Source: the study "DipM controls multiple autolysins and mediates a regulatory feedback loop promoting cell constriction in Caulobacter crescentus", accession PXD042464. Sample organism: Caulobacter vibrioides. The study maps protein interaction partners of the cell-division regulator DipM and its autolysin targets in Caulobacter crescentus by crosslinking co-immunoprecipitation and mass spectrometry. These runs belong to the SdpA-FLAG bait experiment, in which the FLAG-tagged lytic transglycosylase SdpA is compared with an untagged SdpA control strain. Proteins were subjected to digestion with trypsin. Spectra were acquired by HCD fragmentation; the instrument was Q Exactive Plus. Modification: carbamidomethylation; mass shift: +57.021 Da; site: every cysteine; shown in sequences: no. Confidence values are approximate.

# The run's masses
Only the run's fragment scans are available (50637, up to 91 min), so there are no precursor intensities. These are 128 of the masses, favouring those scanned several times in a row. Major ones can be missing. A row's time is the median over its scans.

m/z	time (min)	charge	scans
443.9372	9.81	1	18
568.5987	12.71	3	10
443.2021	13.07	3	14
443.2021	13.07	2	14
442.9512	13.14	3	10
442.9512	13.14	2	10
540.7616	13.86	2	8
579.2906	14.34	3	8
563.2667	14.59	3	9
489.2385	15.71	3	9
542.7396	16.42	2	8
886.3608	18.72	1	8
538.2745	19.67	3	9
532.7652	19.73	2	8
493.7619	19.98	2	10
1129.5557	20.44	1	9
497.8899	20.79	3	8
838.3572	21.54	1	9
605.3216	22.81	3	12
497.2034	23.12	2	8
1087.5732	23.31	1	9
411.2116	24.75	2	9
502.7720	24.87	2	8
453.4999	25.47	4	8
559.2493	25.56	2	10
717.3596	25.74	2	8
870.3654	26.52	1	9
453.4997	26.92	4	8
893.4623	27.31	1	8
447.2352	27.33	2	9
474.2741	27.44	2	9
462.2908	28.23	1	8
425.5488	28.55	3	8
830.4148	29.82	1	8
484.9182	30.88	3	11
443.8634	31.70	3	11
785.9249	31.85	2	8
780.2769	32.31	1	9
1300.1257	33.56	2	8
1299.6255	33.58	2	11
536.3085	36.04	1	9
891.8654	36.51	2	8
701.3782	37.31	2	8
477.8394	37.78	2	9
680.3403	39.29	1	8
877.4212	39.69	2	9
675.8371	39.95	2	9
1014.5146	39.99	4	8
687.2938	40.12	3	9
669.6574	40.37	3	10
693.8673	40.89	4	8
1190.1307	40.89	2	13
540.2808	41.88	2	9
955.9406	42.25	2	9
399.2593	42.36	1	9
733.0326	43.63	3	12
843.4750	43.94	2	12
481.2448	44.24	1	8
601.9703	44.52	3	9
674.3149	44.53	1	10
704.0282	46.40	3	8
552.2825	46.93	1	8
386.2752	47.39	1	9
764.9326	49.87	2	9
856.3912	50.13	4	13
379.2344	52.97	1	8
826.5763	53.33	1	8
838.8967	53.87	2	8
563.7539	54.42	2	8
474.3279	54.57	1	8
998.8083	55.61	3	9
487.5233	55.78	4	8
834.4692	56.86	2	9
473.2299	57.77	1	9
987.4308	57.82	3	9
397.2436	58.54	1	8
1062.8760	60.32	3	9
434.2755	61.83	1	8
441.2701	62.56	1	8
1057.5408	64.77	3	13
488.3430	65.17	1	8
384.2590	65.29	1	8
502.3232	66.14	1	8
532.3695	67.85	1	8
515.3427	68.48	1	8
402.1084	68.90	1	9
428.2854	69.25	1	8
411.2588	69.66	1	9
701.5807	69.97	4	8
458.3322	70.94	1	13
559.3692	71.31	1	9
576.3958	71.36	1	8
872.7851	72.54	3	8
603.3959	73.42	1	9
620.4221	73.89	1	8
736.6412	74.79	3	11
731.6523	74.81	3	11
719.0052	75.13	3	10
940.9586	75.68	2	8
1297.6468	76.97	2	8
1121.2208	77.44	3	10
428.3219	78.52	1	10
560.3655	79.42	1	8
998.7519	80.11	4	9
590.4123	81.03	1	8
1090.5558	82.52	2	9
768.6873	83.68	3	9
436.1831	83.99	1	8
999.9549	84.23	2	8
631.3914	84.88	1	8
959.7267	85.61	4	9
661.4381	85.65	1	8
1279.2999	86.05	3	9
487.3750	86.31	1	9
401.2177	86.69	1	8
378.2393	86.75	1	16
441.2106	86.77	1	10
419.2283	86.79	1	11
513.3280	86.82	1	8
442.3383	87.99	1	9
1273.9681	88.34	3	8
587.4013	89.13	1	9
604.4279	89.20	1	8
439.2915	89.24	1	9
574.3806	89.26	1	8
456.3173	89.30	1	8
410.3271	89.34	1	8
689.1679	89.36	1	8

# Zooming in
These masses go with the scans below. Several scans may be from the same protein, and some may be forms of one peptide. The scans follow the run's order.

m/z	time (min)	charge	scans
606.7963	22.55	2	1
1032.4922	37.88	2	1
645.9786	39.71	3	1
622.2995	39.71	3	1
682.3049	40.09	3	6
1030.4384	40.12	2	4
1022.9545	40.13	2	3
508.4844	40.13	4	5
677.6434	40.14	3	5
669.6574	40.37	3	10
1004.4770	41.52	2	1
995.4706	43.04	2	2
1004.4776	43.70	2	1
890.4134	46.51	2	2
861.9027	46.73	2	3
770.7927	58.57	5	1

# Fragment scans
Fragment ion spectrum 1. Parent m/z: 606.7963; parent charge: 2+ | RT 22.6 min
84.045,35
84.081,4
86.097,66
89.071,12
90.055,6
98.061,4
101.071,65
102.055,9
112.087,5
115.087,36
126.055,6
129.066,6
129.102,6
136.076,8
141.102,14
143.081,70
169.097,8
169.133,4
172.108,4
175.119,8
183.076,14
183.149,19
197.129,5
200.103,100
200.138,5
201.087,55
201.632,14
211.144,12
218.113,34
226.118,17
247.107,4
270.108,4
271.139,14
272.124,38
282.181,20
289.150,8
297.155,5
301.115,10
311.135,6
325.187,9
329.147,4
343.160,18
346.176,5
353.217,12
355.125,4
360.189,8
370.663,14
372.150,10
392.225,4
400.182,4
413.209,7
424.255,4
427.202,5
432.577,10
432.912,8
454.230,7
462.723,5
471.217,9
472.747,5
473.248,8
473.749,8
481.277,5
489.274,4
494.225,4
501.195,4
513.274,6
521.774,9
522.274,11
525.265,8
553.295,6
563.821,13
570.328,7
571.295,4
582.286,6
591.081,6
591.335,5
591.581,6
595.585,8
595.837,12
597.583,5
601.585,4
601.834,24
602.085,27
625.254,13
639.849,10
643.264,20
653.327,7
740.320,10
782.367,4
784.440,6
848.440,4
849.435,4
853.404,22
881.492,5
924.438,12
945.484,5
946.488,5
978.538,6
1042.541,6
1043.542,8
Ions assigned: 90.055 y1, 218.113 y2, 289.150 y3, 360.189 y4, 570.328 y6, 143.081 b2, 272.124 b3, 343.160 b4, 471.217 b5, 643.264 b7, 740.320 b8, 853.404 b9, 924.438 b10, 200.103 y2-H2O, 201.087 y2-NH3, 271.139 y3-H2O, 553.295 y6-NH3, 625.254 b7-H2O, 115.087 a2, 270.108 internal-GDP, 282.181 internal-PIA, 301.115 internal-QGD, 311.135 internal-EAQ-H2O, 329.147 internal-EAQ, 353.217 internal-PIAA, 372.150 internal-AQGD, 400.182 internal-AEAQ, 481.277 internal-PIAAQ, 84.045 immonium E-H2O, 86.097 immonium L/I, 101.071 immonium Q, 102.055 immonium E
Likeliest peptide: AAEAQGDPIAAQA
P(correct): 99%
From: Soluble lytic murein transglycosylase SdpA (sdpA, A0A0H3C7P1)

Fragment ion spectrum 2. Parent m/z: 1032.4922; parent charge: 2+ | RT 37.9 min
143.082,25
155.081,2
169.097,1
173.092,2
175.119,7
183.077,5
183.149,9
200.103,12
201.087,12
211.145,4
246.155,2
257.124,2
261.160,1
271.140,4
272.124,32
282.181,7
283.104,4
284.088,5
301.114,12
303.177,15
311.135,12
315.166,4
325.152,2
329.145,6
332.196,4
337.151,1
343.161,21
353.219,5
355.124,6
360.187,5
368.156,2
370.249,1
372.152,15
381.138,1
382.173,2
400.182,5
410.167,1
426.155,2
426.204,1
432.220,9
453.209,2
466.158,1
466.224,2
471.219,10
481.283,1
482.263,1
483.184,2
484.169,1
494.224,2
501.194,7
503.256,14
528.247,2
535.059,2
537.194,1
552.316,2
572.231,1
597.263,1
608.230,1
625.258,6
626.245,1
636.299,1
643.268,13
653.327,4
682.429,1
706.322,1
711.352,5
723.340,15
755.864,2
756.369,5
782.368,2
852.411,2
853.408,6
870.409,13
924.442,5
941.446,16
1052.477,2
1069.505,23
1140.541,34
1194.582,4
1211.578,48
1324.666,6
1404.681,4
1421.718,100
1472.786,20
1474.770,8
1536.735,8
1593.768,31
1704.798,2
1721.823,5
Ions assigned: nothing assigned
Likeliest peptide: no confident match

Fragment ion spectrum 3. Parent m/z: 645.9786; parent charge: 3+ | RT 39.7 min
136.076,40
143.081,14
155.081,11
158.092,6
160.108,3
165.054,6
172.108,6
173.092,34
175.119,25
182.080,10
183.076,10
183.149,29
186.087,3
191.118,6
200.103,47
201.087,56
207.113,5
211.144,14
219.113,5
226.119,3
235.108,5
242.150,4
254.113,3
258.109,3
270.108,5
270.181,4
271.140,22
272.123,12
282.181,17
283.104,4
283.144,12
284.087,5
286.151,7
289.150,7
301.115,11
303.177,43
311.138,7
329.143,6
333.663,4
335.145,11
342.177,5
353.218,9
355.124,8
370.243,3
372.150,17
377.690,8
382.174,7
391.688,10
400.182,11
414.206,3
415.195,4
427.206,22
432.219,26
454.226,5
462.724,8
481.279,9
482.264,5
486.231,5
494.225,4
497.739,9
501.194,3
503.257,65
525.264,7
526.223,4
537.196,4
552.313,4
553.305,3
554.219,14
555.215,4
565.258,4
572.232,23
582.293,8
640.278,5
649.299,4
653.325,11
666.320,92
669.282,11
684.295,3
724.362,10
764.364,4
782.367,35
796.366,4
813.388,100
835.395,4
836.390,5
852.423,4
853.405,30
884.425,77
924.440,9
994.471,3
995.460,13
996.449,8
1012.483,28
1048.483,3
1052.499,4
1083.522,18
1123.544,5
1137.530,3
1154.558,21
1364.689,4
Ions assigned: 175.119 y1, 303.177 y3, 432.219 y4, 503.257 y5, 666.320 y6, 333.663 y6++, 813.388 y7, 884.425 y8, 1012.483 y9, 1083.522 y10, 1154.558 y11, 1364.689 y13, 201.087 b2, 272.123 b3, 400.182 b4, 572.232 b6, 669.282 b7, 782.367 b8, 853.405 b9, 924.440 b10, 1052.499 b11, 1123.544 b12, 158.092 y1-NH3, 286.151 y3-NH3, 414.206 y4-H2O, 415.195 y4-NH3, 486.231 y5-NH3, 649.299 y6-NH3, 796.366 y7-NH3, 994.471 y9-H2O, 995.460 y9-NH3, 497.739 y9-H2O++, 1137.530 y11-NH3, 183.076 b2-H2O, 254.113 b3-H2O, 382.174 b4-H2O, 554.219 b6-H2O, 764.364 b8-H2O, 835.395 b9-H2O, 173.092 a2, 143.081 internal-AA, 172.108 internal-AQ-CO, 183.149 internal-PI-CO, 186.087 internal-QG, 191.118 internal-AF-CO, 200.103 internal-AQ, 207.113 internal-YA-CO, 211.144 internal-PI, 219.113 internal-AF, 235.108 internal-YA, 258.109 internal-AEG, 270.108 internal-GDP, 271.140 internal-AAQ, 282.181 internal-PIA, 283.144 internal-FY-CO, 301.115 internal-QGD, 311.138 internal-FY, 329.143 internal-EAQ, 342.177 internal-AAQA, 353.218 internal-PIAA, 372.150 internal-AQGD, 481.279 internal-PIAAQ, 552.313 internal-PIAAQA, 136.076 immonium Y
Likeliest peptide: AEAQGDPIAAQAFYAEGAR
P(correct): 99%
From: Soluble lytic murein transglycosylase SdpA (sdpA, A0A0H3C7P1)

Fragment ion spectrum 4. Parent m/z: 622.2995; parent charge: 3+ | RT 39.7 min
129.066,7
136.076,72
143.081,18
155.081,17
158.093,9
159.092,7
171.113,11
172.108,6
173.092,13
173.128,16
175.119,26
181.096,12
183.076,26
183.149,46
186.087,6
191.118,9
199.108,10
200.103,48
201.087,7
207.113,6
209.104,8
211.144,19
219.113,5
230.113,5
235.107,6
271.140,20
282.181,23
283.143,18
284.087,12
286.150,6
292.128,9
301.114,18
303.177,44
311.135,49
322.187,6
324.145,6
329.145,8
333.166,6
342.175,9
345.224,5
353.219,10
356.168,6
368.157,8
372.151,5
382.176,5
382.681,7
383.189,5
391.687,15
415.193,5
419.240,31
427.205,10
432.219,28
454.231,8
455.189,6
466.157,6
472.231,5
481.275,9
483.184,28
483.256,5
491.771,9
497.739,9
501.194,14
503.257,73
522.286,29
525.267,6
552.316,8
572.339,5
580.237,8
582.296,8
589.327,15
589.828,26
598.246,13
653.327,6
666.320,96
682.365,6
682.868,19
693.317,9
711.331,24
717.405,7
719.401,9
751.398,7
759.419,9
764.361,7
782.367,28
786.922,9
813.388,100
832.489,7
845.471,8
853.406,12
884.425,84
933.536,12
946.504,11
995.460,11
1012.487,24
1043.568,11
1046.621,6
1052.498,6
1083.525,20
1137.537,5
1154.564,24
Against scan 3, this peptide measures about 71.04 Da lighter. Recurring here: scan 3's y4, y5, y6, y7, y8, y9, y10 and y11. Shifted by that mass: scan 3's b3 to 201.087 (b2 here), b4 to 329.145 (b3 here), b6 to 501.194 (b5 here), b7 to 598.246 (b6 here), b8 to 711.331 (b7 here).
Ions assigned: 175.119 y1, 303.177 y3, 432.219 y4, 503.257 y5, 666.320 y6, 813.388 y7, 884.425 y8, 1012.487 y9, 1083.525 y10, 1154.564 y11, 201.087 b2, 329.145 b3, 501.194 b5, 598.246 b6, 711.331 b7, 782.367 b8, 853.406 b9, 1052.498 b11, 158.093 y1-NH3, 286.150 y3-NH3, 415.193 y4-NH3, 995.460 y9-NH3, 497.739 y9-H2O++, 1137.537 y11-NH3, 183.076 b2-H2O, 311.135 b3-H2O, 368.157 b4-H2O, 483.184 b5-H2O, 580.237 b6-H2O, 693.317 b7-H2O, 764.361 b8-H2O, 173.092 a2, 129.066 internal-GA, 143.081 internal-AA, 172.108 internal-AQ-CO, 183.149 internal-PI-CO, 186.087 internal-QG, 191.118 internal-AF-CO, 200.103 internal-AQ, 207.113 internal-YA-CO, 211.144 internal-PI, 219.113 internal-AF, 235.107 internal-YA, 271.140 internal-AAQ, 282.181 internal-PIA, 301.114 internal-QGD, 342.175 internal-AAQA, 353.219 internal-PIAA, 372.151 internal-AQGD, 382.176 internal-AFY, 481.275 internal-PIAAQ, 552.316 internal-PIAAQA, 136.076 immonium Y
Likeliest peptide: EAQGDPIAAQAFYAEGAR
P(correct): 99%
From: Soluble lytic murein transglycosylase SdpA (sdpA, A0A0H3C7P1)

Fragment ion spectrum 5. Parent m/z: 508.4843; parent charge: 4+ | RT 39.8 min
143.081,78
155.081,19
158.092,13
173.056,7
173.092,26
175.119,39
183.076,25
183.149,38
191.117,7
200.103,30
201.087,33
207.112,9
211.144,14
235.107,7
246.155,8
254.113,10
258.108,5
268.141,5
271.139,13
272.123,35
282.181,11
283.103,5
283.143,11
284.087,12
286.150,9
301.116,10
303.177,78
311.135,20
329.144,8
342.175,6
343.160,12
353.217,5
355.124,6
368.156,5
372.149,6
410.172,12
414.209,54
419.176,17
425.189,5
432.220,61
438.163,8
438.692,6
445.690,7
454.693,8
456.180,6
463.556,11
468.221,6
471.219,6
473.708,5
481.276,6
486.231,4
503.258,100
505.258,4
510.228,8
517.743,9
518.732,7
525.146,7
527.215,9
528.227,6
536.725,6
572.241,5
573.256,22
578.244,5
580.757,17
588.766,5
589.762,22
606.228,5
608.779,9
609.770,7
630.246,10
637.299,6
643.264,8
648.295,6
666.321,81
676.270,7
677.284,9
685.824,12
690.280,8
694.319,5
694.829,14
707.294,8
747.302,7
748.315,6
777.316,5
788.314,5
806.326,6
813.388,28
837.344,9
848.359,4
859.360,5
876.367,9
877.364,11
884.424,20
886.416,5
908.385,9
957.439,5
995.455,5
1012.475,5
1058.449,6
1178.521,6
Compared with scan 3, this peptide measures about 94.99 Da heavier. Recurring here: that scan's y1 and y3. Moved by the same mass: that scan's y4 to 527.215 (y5 here), y7 to 908.385 (y8 here), y10 to 1178.521 (y11 here).
Ions assigned: 175.119 y1, 246.155 y2, 303.177 y3, 456.180 y4, 527.215 y5, 690.280 y6, 837.344 y7, 419.176 y7++, 908.385 y8, 454.693 y8++, 518.732 y9++, 1178.521 y11, 589.762 y11++, 694.829 y13++, 143.081 b2, 272.123 b3, 343.160 b4, 471.219 b5, 643.264 b7, 158.092 y1-NH3, 286.150 y3-NH3, 438.163 y4-H2O, 410.172 y7-H2O++, 445.690 y8-H2O++, 580.757 y11-H2O++, 637.299 y12-H2O++, 685.824 y13-H2O++, 254.113 b3-H2O, 510.228 b6-H2O, 271.139 internal-AAQ, 282.181 internal-PIA, 301.116 internal-QGD, 311.135 internal-EAQ-H2O, 329.144 internal-EAQ, 342.175 internal-AAQA, 353.217 internal-PIAA, 372.149 internal-AQGD, 481.276 internal-PIAAQ
Likeliest peptide: AAEAQGDPIAAQAFYAEGAR, carrying an aluminium ion in place of three protons (+23.958 Da) at an undetermined site
P(correct): 90%
From: Soluble lytic murein transglycosylase SdpA (sdpA, A0A0H3C7P1)

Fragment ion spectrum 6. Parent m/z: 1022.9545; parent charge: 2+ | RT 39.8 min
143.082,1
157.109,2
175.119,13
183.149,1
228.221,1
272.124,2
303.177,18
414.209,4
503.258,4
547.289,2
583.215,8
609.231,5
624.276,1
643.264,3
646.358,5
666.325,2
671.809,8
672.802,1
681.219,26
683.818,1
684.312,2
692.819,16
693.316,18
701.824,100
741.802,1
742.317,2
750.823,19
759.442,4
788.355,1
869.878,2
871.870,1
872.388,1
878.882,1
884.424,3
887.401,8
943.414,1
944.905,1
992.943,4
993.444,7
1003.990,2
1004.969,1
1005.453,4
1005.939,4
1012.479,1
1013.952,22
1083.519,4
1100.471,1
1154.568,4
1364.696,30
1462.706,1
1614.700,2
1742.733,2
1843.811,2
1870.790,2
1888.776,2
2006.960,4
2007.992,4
Relative to scan 5, this peptide measures about 13.99 Da heavier. Shared peaks include scan 5's b2, b3, y1 and y3.
Ions assigned: 175.119 y1, 303.177 y3, 503.258 y5, 666.325 y6, 884.424 y8, 1012.479 y9, 1083.519 y10, 1154.568 y11, 1364.696 y13, 887.401 y17++, 143.082 b2, 272.124 b3, 681.219 b7, 1742.733 b17, 1870.790 b19, 157.109 y1-H2O, 414.209 y4-H2O, 750.823 y14-NH3++, 878.882 y17-NH3++, 943.414 y18-NH3++, 1013.952 precursor-H2O++
Likeliest peptide: AAEAQGDPIAAQAFYAEGAR with a calcium ion in place of two protons (+37.947 Da); the site is not settled
P(correct): 90%
From: Soluble lytic murein transglycosylase SdpA (sdpA, A0A0H3C7P1)

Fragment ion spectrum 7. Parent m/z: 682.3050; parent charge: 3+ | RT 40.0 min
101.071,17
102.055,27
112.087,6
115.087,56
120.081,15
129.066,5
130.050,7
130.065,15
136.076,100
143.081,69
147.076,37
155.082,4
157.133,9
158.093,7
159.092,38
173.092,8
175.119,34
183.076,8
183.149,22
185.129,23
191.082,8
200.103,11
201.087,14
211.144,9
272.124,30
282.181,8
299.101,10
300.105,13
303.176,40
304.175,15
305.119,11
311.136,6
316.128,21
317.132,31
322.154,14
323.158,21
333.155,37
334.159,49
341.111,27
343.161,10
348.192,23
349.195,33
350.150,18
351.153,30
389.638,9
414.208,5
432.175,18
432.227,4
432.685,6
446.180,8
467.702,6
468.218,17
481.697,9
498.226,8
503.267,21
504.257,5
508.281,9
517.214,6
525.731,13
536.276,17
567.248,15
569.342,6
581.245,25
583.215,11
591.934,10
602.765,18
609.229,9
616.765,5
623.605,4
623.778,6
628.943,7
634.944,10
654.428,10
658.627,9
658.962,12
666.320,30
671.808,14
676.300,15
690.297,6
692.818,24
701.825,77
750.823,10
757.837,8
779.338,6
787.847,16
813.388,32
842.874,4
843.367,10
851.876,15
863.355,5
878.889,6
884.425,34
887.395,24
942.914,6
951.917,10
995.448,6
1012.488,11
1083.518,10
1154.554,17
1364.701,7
The same neutral mass as scan 6, in a different charge state and at about the same time. The peaks in common include that scan's y3, y6, y8, y9, y10, y11, y13 and y17++.
Ions assigned: 175.119 y1, 303.176 y3, 666.320 y6, 813.388 y7, 884.425 y8, 1012.488 y9, 1083.518 y10, 1154.554 y11, 1364.701 y13, 787.847 y15++, 851.876 y16++, 887.395 y17++, 591.934 y17+++, 951.917 y18++, 634.944 y18+++, 658.627 y19+++, 143.081 b2, 272.124 b3, 343.161 b4, 158.093 y1-NH3, 414.208 y4-H2O, 995.448 y9-NH3, 498.226 y9-NH3++, 750.823 y14-NH3++, 779.338 y15-NH3++, 842.874 y16-H2O++, 843.367 y16-NH3++, 878.889 y17-NH3++, 942.914 y18-H2O++, 115.087 a2, 676.300 precursor-H2O+++, 282.181 internal-PIA, 101.071 immonium Q, 102.055 immonium E, 112.087 immonium R-NH3, 120.081 immonium F, 136.076 immonium Y, 658.962 y19+++ M+1
Likeliest peptide: AAEAQGDPIAAQAFYAEGAR and a calcium ion in place of two protons (+37.947 Da), position not fixed by the fragments
P(correct): 90%
From: Soluble lytic murein transglycosylase SdpA (sdpA, A0A0H3C7P1)

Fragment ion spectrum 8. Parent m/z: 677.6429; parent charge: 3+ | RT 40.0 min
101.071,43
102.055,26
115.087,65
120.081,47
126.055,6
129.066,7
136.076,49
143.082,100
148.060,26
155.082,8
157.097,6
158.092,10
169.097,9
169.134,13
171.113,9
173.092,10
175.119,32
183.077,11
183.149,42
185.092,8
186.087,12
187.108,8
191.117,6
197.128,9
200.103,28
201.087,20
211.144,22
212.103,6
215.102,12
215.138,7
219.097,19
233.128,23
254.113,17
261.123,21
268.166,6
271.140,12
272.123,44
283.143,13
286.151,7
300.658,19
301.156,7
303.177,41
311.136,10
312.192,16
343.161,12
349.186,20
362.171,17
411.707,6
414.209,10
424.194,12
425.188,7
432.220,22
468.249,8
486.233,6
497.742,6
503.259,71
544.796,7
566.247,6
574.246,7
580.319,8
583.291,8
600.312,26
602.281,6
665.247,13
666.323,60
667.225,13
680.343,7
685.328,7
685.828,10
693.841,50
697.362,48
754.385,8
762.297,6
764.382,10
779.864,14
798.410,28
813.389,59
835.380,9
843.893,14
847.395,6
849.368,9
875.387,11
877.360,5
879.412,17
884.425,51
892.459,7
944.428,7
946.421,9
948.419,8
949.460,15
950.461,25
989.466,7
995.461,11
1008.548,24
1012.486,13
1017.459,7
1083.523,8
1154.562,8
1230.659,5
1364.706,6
Same neutral mass as scan 5, at another charge and at about the same time. A modification may sit on another residue here, which would move the fragments between the two sites. Recurring here: that scan's b2, b3, b4, y1 and y3.
Ions assigned: 175.119 y1, 303.177 y3, 432.220 y4, 503.259 y5, 666.323 y6, 813.389 y7, 884.425 y8, 1012.486 y9, 1083.523 y10, 1154.562 y11, 1364.706 y13, 143.082 b2, 272.123 b3, 343.161 b4, 667.225 b7, 877.360 b9, 158.092 y1-NH3, 286.151 y3-NH3, 414.209 y4-H2O, 486.233 y5-NH3, 995.461 y9-NH3, 497.742 y9-H2O++, 254.113 b3-H2O, 115.087 a2, 849.368 a9, 129.066 internal-GA, 173.092 internal-AE-CO, 183.077 internal-AE-H2O, 183.149 internal-PI-CO, 186.087 internal-QG, 200.103 internal-AQ, 201.087 internal-AE, 211.144 internal-PI, 271.140 internal-AAQ, 283.143 internal-FY-CO, 311.136 internal-FY, 101.071 immonium Q, 102.055 immonium E, 120.081 immonium F, 136.076 immonium Y
Likeliest peptide: AAEAQGDPIAAQAFYAEGAR and an aluminium ion in place of three protons (+23.958 Da), position not fixed by the fragments
P(correct): 90%
From: Soluble lytic murein transglycosylase SdpA (sdpA, A0A0H3C7P1)

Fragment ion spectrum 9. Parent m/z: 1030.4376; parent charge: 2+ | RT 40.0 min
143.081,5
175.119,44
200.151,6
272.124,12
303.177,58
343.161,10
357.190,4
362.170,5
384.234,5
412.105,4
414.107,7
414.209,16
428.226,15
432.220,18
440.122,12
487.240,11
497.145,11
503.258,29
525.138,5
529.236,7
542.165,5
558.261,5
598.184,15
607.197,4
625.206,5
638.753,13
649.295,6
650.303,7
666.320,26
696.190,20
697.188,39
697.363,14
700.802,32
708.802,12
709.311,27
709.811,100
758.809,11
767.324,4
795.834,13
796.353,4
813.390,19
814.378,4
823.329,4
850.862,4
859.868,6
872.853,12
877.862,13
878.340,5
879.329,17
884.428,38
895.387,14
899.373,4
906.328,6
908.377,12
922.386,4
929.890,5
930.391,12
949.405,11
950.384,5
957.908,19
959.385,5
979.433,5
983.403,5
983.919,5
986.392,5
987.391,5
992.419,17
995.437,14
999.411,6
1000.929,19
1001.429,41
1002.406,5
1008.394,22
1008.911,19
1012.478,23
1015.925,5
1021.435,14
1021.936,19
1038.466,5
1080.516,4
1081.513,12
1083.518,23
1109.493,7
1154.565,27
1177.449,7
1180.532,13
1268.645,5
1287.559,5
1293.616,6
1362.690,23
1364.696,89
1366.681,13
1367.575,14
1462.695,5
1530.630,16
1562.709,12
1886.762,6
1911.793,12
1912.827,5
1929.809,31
Against scan 6, this peptide measures about 14.97 Da heavier. Recurring here: that scan's y3, y5, y6, y8, y9, y10, y11 and y13.
Ions assigned: 175.119 y1, 303.177 y3, 432.220 y4, 503.258 y5, 666.320 y6, 813.390 y7, 884.428 y8, 1012.478 y9, 1083.518 y10, 1154.565 y11, 1364.696 y13, 143.081 b2, 272.124 b3, 343.161 b4, 414.209 y4-H2O, 649.295 y6-NH3, 796.353 y7-NH3, 950.384 y18-H2O++, 1021.435 precursor-H2O++, 1021.936 precursor-NH3++
Likeliest peptide: AAEAQGDPIAAQAFYAEGAR plus an iron(III) ion in place of three protons (+52.911 Da), site not determined
P(correct): 90%
From: Soluble lytic murein transglycosylase SdpA (sdpA, A0A0H3C7P1)

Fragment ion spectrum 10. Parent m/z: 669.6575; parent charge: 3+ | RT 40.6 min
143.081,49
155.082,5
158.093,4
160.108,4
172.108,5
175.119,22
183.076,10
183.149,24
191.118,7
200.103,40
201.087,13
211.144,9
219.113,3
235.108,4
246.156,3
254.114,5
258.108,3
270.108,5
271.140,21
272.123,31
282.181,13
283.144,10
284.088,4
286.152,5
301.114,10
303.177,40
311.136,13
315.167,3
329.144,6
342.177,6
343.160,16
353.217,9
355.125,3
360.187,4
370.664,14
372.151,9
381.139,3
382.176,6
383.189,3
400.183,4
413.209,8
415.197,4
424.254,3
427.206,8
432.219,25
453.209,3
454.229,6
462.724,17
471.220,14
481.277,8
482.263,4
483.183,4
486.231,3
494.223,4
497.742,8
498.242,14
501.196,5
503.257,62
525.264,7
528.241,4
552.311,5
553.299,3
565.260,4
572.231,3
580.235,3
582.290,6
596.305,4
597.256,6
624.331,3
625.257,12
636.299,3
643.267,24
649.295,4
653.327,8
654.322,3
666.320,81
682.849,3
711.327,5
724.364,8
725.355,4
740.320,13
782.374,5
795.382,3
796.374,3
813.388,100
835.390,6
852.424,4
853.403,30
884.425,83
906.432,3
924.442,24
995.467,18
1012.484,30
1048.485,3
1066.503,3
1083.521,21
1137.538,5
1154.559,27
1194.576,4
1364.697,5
Relative to scan 8, the neutral mass is about 23.96 Da lighter. Shared peaks include scan 8's y5, y6, y7, y8, y9, y10, y11 and y13. Shifted by that mass: scan 8's b7 to 643.267, b9 to 853.403.
Ions assigned: 175.119 y1, 246.156 y2, 303.177 y3, 432.219 y4, 503.257 y5, 666.320 y6, 813.388 y7, 884.425 y8, 1012.484 y9, 1083.521 y10, 1154.559 y11, 1364.697 y13, 682.849 y13++, 143.081 b2, 272.123 b3, 343.160 b4, 471.220 b5, 528.241 b6, 643.267 b7, 740.320 b8, 853.403 b9, 924.442 b10, 1194.576 b13, 158.093 y1-NH3, 286.152 y3-NH3, 415.197 y4-NH3, 486.231 y5-NH3, 649.295 y6-NH3, 795.382 y7-H2O, 497.742 y9-H2O++, 1066.503 y10-NH3, 1137.538 y11-NH3, 254.114 b3-H2O, 453.209 b5-H2O, 625.257 b7-H2O, 835.390 b9-H2O, 906.432 b10-H2O, 315.167 a4, 172.108 internal-AQ-CO, 183.076 internal-AE-H2O, 183.149 internal-PI-CO, 191.118 internal-AF-CO, 200.103 internal-AQ, 201.087 internal-AE, 211.144 internal-PI, 219.113 internal-AF, 235.108 internal-YA, 258.108 internal-AEG, 270.108 internal-GDP, 271.140 internal-AAQ, 282.181 internal-PIA, 283.144 internal-FY-CO, 301.114 internal-QGD, 311.136 internal-FY, 329.144 internal-EAQ, 342.177 internal-AAQA, 353.217 internal-PIAA, 372.151 internal-AQGD, 382.176 internal-AFY, 400.183 internal-AEAQ, 481.277 internal-PIAAQ, 552.311 internal-PIAAQA
Likeliest peptide: AAEAQGDPIAAQAFYAEGAR
P(correct): 99%
From: Soluble lytic murein transglycosylase SdpA (sdpA, A0A0H3C7P1)

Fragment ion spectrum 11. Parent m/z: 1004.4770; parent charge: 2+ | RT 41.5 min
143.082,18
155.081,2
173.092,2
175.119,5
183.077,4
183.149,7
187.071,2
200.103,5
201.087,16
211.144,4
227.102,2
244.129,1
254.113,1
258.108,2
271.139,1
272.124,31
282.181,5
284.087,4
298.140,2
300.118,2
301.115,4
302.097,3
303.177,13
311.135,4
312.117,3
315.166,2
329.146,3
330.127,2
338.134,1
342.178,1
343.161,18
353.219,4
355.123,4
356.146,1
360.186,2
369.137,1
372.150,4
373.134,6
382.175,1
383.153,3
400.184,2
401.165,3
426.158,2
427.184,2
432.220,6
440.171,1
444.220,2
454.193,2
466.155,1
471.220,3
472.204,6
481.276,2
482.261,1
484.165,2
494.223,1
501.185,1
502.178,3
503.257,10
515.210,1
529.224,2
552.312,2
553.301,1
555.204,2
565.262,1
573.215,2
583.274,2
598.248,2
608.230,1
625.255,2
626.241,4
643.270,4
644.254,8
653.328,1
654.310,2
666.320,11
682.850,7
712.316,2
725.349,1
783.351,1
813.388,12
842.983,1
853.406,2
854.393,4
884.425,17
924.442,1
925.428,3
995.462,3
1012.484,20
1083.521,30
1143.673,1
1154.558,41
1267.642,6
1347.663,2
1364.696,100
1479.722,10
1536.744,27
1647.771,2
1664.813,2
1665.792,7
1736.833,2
Against scan 10, the neutral mass is about 0.99 Da heavier. Recurring here: that scan's y6, y7, y8, y9, y10, y11, y13 and y13++. Moved by the same mass: that scan's b5 to 472.204, b6 to 529.224, b7 to 644.254, b9 to 854.393, b10 to 925.428.
Ions assigned: 175.119 y1, 303.177 y3, 432.220 y4, 503.257 y5, 666.320 y6, 813.388 y7, 884.425 y8, 1012.484 y9, 1083.521 y10, 1154.558 y11, 1267.642 y12, 1364.696 y13, 682.850 y13++, 1479.722 y14, 1536.744 y15, 1665.792 y16, 1736.833 y17, 143.082 b2, 272.124 b3, 343.161 b4, 472.204 b5, 529.224 b6, 644.254 b7, 854.393 b9, 925.428 b10, 1347.663 y13-NH3, 1647.771 y16-H2O, 254.113 b3-H2O, 454.193 b5-H2O, 626.241 b7-H2O, 244.129 a3, 315.166 a4, 995.462 precursor-H2O++, 173.092 internal-AE-CO, 183.077 internal-AE-H2O, 183.149 internal-PI-CO, 187.071 internal-Q(deam)G, 200.103 internal-AQ, 201.087 internal-AE, 211.144 internal-PI, 258.108 internal-AQ(deam)G, 271.139 internal-AAQ, 282.181 internal-PIA, 302.097 internal-Q(deam)GD, 312.117 internal-EAQ(deam)-H2O, 329.146 internal-AEGA, 330.127 internal-EAQ(deam), 342.178 internal-AAQA, 353.219 internal-PIAA, 373.134 internal-AQ(deam)GD, 382.175 internal-AFY, 401.165 internal-AEAQ(deam), 481.276 internal-PIAAQ, 552.312 internal-PIAAQA
Likeliest peptide: AAEAQ(deam)GDPIAAQAFYAEGAR
P(correct): 99%
From: Soluble lytic murein transglycosylase SdpA (sdpA, A0A0H3C7P1)

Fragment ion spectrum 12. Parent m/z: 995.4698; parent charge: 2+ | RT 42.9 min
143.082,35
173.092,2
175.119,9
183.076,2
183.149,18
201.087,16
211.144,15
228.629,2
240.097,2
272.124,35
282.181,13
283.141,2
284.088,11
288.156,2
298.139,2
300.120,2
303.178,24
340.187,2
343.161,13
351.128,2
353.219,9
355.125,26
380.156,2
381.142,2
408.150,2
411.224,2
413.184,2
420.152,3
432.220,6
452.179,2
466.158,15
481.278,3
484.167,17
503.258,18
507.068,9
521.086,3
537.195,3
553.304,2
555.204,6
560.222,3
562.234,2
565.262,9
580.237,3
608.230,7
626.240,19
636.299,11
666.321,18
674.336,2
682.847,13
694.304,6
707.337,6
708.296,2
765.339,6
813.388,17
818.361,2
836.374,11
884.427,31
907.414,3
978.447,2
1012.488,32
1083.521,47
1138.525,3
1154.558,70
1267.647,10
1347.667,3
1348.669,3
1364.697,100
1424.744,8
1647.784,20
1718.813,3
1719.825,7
Compared with scan 10, the neutral mass is about 17.03 Da lighter. The peaks in common include that scan's y6, y7, y8, y9, y10, y11, y13 and y13++. Moved by the same mass: scan 10's b7 to 626.240, b9 to 836.374, b10 to 907.414.
Ions assigned: 175.119 y1, 303.178 y3, 432.220 y4, 503.258 y5, 666.321 y6, 813.388 y7, 884.427 y8, 1012.488 y9, 1083.521 y10, 1154.558 y11, 1267.647 y12, 1364.697 y13, 682.847 y13++, 1647.784 y16, 1718.813 y17, 143.082 b2, 272.124 b3, 343.161 b4, 626.240 b7, 836.374 b9, 907.414 b10, 978.447 b11, 1347.667 y13-NH3, 674.336 y13-NH3++, 608.230 b7-H2O, 818.361 b9-H2O, 173.092 internal-AE-CO, 183.076 internal-AQ(-nh3), 183.149 internal-PI-CO, 201.087 internal-AE, 211.144 internal-PI, 240.097 internal-AQ(-nh3)G, 282.181 internal-PIA, 284.088 internal-Q(-nh3)GD, 353.219 internal-PIAA, 355.125 internal-AQ(-nh3)GD, 381.142 internal-Q(-nh3)GDP, 481.278 internal-PIAAQ, 1348.669 y13-NH3 M+1
Likeliest peptide: AAEAQ(-nh3)GDPIAAQAFYAEGAR
P(correct): 70%
From: Soluble lytic murein transglycosylase SdpA (sdpA, A0A0H3C7P1), if the peptide is right

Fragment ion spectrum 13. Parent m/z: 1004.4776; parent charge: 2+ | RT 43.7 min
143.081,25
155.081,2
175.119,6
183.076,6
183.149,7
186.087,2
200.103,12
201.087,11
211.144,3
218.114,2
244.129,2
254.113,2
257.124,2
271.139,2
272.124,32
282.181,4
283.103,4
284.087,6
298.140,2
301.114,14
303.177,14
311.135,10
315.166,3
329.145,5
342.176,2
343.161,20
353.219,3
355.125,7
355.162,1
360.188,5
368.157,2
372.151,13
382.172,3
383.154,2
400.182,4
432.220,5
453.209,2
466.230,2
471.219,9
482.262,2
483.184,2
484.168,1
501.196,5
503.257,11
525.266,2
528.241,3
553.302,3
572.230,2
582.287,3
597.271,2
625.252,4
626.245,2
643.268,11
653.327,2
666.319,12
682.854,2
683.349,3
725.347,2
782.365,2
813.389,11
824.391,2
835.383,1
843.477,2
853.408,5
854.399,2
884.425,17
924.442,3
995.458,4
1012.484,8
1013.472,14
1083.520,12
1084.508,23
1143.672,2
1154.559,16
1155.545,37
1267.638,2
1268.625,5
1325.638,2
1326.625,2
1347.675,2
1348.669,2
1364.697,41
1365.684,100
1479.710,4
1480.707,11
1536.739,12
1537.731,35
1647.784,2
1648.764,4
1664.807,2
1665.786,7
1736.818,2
Same precursor as scan 11, but 2 min later. A modification may sit on another residue here, which would move the fragments between the two sites. Recurring here: scan 11's y3, y4, y5, y6, y7, y8, y16 and y17.
Ions assigned: 175.119 y1, 303.177 y3, 432.220 y4, 503.257 y5, 666.319 y6, 813.389 y7, 884.425 y8, 1013.472 y9, 1084.508 y10, 1155.545 y11, 1268.625 y12, 1365.684 y13, 683.349 y13++, 1480.707 y14, 1537.731 y15, 1665.786 y16, 1736.818 y17, 143.081 b2, 272.124 b3, 343.161 b4, 471.219 b5, 528.241 b6, 643.268 b7, 853.408 b9, 924.442 b10, 1347.675 y13-H2O, 1647.784 y16-H2O, 1648.764 y16-NH3, 824.391 y16-H2O++, 254.113 b3-H2O, 453.209 b5-H2O, 625.252 b7-H2O, 626.245 b7-NH3, 244.129 a3, 315.166 a4, 183.076 internal-AE-H2O, 183.149 internal-PI-CO, 186.087 internal-QG, 200.103 internal-AQ, 201.087 internal-AE, 211.144 internal-PI, 257.124 internal-AQG, 282.181 internal-PIA, 301.114 internal-QGD, 311.135 internal-EAQ-H2O, 329.145 internal-EAQ, 353.219 internal-PIAA, 372.151 internal-AQGD, 400.182 internal-AEAQ, 482.262 internal-PIAAQ(deam), 553.302 internal-PIAAQ(deam)A, 1348.669 y13-H2O M+1
Likeliest peptide: AAEAQGDPIAAQ(deam)AFYAEGAR
P(correct): 98%
From: Soluble lytic murein transglycosylase SdpA (sdpA, A0A0H3C7P1)

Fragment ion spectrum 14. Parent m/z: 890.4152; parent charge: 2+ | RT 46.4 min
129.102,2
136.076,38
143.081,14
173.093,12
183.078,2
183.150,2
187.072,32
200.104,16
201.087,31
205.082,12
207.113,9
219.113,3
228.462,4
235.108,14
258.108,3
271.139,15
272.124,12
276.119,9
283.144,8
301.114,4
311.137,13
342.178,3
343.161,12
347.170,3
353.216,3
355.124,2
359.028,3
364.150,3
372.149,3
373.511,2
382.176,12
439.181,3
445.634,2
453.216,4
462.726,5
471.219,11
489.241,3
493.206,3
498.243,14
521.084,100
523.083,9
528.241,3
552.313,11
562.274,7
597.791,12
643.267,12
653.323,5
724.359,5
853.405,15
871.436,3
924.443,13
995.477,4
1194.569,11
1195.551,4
Compared with scan 10, the neutral mass is about 227.13 Da lighter. Recurring here: that scan's b3, b4, b5, b6, b7, b9, b10 and b13. Shifted by that mass: scan 10's y4 to 205.082 (y2 here), y5 to 276.119 (y3 here), y6 to 439.181 (y4 here).
Ions assigned: 205.082 y2, 276.119 y3, 439.181 y4, 143.081 b2, 272.124 b3, 343.161 b4, 471.219 b5, 528.241 b6, 643.267 b7, 853.405 b9, 924.443 b10, 995.477 b11, 1194.569 b13, 187.072 y2-H2O, 258.108 y3-H2O, 271.139 internal-AAQ, 301.114 internal-QGD, 342.178 internal-AAQA, 347.170 internal-QAF, 353.216 internal-PIAA, 364.150 internal-YAE, 372.149 internal-AQGD, 382.176 internal-AFY, 453.216 internal-AFYA, 552.313 internal-PIAAQA, 136.076 immonium Y
Likeliest peptide: AAEAQGDPIAAQAFYAEG
P(correct): 99%
From: Soluble lytic murein transglycosylase SdpA (sdpA, A0A0H3C7P1)

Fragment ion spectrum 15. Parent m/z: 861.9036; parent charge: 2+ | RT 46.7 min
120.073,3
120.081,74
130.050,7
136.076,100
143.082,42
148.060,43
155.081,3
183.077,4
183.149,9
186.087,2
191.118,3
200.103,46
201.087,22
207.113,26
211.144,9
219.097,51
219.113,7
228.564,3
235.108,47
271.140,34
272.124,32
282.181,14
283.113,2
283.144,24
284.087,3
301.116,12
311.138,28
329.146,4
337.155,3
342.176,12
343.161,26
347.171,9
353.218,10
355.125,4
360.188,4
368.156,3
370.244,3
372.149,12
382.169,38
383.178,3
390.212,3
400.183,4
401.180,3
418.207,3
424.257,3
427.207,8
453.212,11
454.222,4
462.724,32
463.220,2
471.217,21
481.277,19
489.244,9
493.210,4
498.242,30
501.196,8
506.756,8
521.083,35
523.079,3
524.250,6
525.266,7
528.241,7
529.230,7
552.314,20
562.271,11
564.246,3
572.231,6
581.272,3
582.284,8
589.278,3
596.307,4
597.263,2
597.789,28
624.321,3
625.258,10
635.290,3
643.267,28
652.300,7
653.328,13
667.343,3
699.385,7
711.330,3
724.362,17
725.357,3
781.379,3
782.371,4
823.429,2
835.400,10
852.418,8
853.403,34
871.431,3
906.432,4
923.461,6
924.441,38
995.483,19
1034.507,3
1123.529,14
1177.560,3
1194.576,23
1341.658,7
Compared with scan 14, this peptide measures about 57.02 Da lighter. Shared peaks include scan 14's b4, b5, b6, b7, b9, b10, b11 and b13. Shifted by that mass: that scan's y2 to 148.060 (y1 here), y3 to 219.097 (y2 here).
Ions assigned: 148.060 y1, 219.097 y2, 529.230 y4, 143.082 b2, 272.124 b3, 343.161 b4, 471.217 b5, 528.241 b6, 643.267 b7, 853.403 b9, 924.441 b10, 995.483 b11, 1123.529 b12, 1194.576 b13, 130.050 y1-H2O, 201.087 y2-H2O, 453.212 b5-H2O, 625.258 b7-H2O, 835.400 b9-H2O, 906.432 b10-H2O, 183.149 internal-PI-CO, 186.087 internal-QG, 191.118 internal-AF-CO, 200.103 internal-AQ, 207.113 internal-YA-CO, 211.144 internal-PI, 219.113 internal-AF, 235.108 internal-YA, 271.140 internal-AAQ, 282.181 internal-PIA, 283.144 internal-FY-CO, 301.116 internal-QGD, 311.138 internal-FY, 329.146 internal-EAQ, 342.176 internal-AAQA, 347.171 internal-QAF, 353.218 internal-PIAA, 372.149 internal-AQGD, 400.183 internal-AEAQ, 418.207 internal-AQAF, 481.277 internal-PIAAQ, 552.314 internal-PIAAQA, 120.081 immonium F, 136.076 immonium Y
Likeliest peptide: AAEAQGDPIAAQAFYAE
P(correct): 99%
From: Soluble lytic murein transglycosylase SdpA (sdpA, A0A0H3C7P1)

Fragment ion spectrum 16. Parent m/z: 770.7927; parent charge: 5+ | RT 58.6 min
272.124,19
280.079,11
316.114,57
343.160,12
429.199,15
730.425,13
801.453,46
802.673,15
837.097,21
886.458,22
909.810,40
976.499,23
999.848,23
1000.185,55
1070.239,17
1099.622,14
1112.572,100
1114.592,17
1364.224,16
Relative to scan 5, the neutral mass is about 1819.02 Da heavier. Shared peaks include scan 5's b3 and b4. Shifted by that mass, divided by the ion's charge: scan 5's y8++ to 1364.224 (y25++ here).
Ions assigned: 730.425 y7, 801.453 y8, 1099.622 y11, 837.097 y23+++, 1364.224 y25++, 909.810 y25+++, 999.848 y28+++, 272.124 b3, 343.160 b4, 1000.185 y28+++ M+1
Likeliest peptide: AAEAQGDPIAAQAFYAEGARHITTFYGQLAAEKAGVR
P(correct): 60%
From: Soluble lytic murein transglycosylase SdpA (sdpA, A0A0H3C7P1), if the peptide is right

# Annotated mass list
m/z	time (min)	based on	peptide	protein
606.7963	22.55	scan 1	AAEAQGDPIAAQA	sdpA
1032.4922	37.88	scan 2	unknown	-
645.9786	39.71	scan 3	AEAQGDPIAAQAFYAEGAR	sdpA
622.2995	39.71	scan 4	EAQGDPIAAQAFYAEGAR	sdpA
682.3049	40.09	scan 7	AAEAQGDPIAAQAFYAEGAR and a calcium ion in place of two protons (+37.947 Da), position not fixed by the fragments	sdpA
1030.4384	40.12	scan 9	AAEAQGDPIAAQAFYAEGAR plus an iron(III) ion in place of three protons (+52.911 Da), site not determined	sdpA
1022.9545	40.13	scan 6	AAEAQGDPIAAQAFYAEGAR plus a calcium ion in place of two protons (+37.947 Da), site not determined	sdpA
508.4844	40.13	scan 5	AAEAQGDPIAAQAFYAEGAR with an aluminium ion in place of three protons (+23.958 Da) (unlocalised)	sdpA
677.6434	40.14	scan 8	AAEAQGDPIAAQAFYAEGAR + an aluminium ion in place of three protons (+23.958 Da) (site open)	sdpA
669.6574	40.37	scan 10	AAEAQGDPIAAQAFYAEGAR	sdpA
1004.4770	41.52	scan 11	AAEAQ(deam)GDPIAAQAFYAEGAR	sdpA
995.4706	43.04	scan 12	AAEAQ(-nh3)GDPIAAQAFYAEGAR (uncertain)	sdpA, if the peptide is right
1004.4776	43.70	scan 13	AAEAQGDPIAAQ(deam)AFYAEGAR	sdpA
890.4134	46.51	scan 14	AAEAQGDPIAAQAFYAEG	sdpA
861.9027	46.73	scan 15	AAEAQGDPIAAQAFYAE	sdpA
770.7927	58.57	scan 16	AAEAQGDPIAAQAFYAEGARHITTFYGQLAAEKAGVR (uncertain)	sdpA, if the peptide is right

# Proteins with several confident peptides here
- Scans 1, 3, 4, 5, 6, 7, 8, 9, 10, 11, 13, 14 and 15: 6 peptides of Soluble lytic murein transglycosylase SdpA (sdpA, A0A0H3C7P1). These scans cover residues 386-405 of its 699 residues. Scans 12 and 16 may belong here too.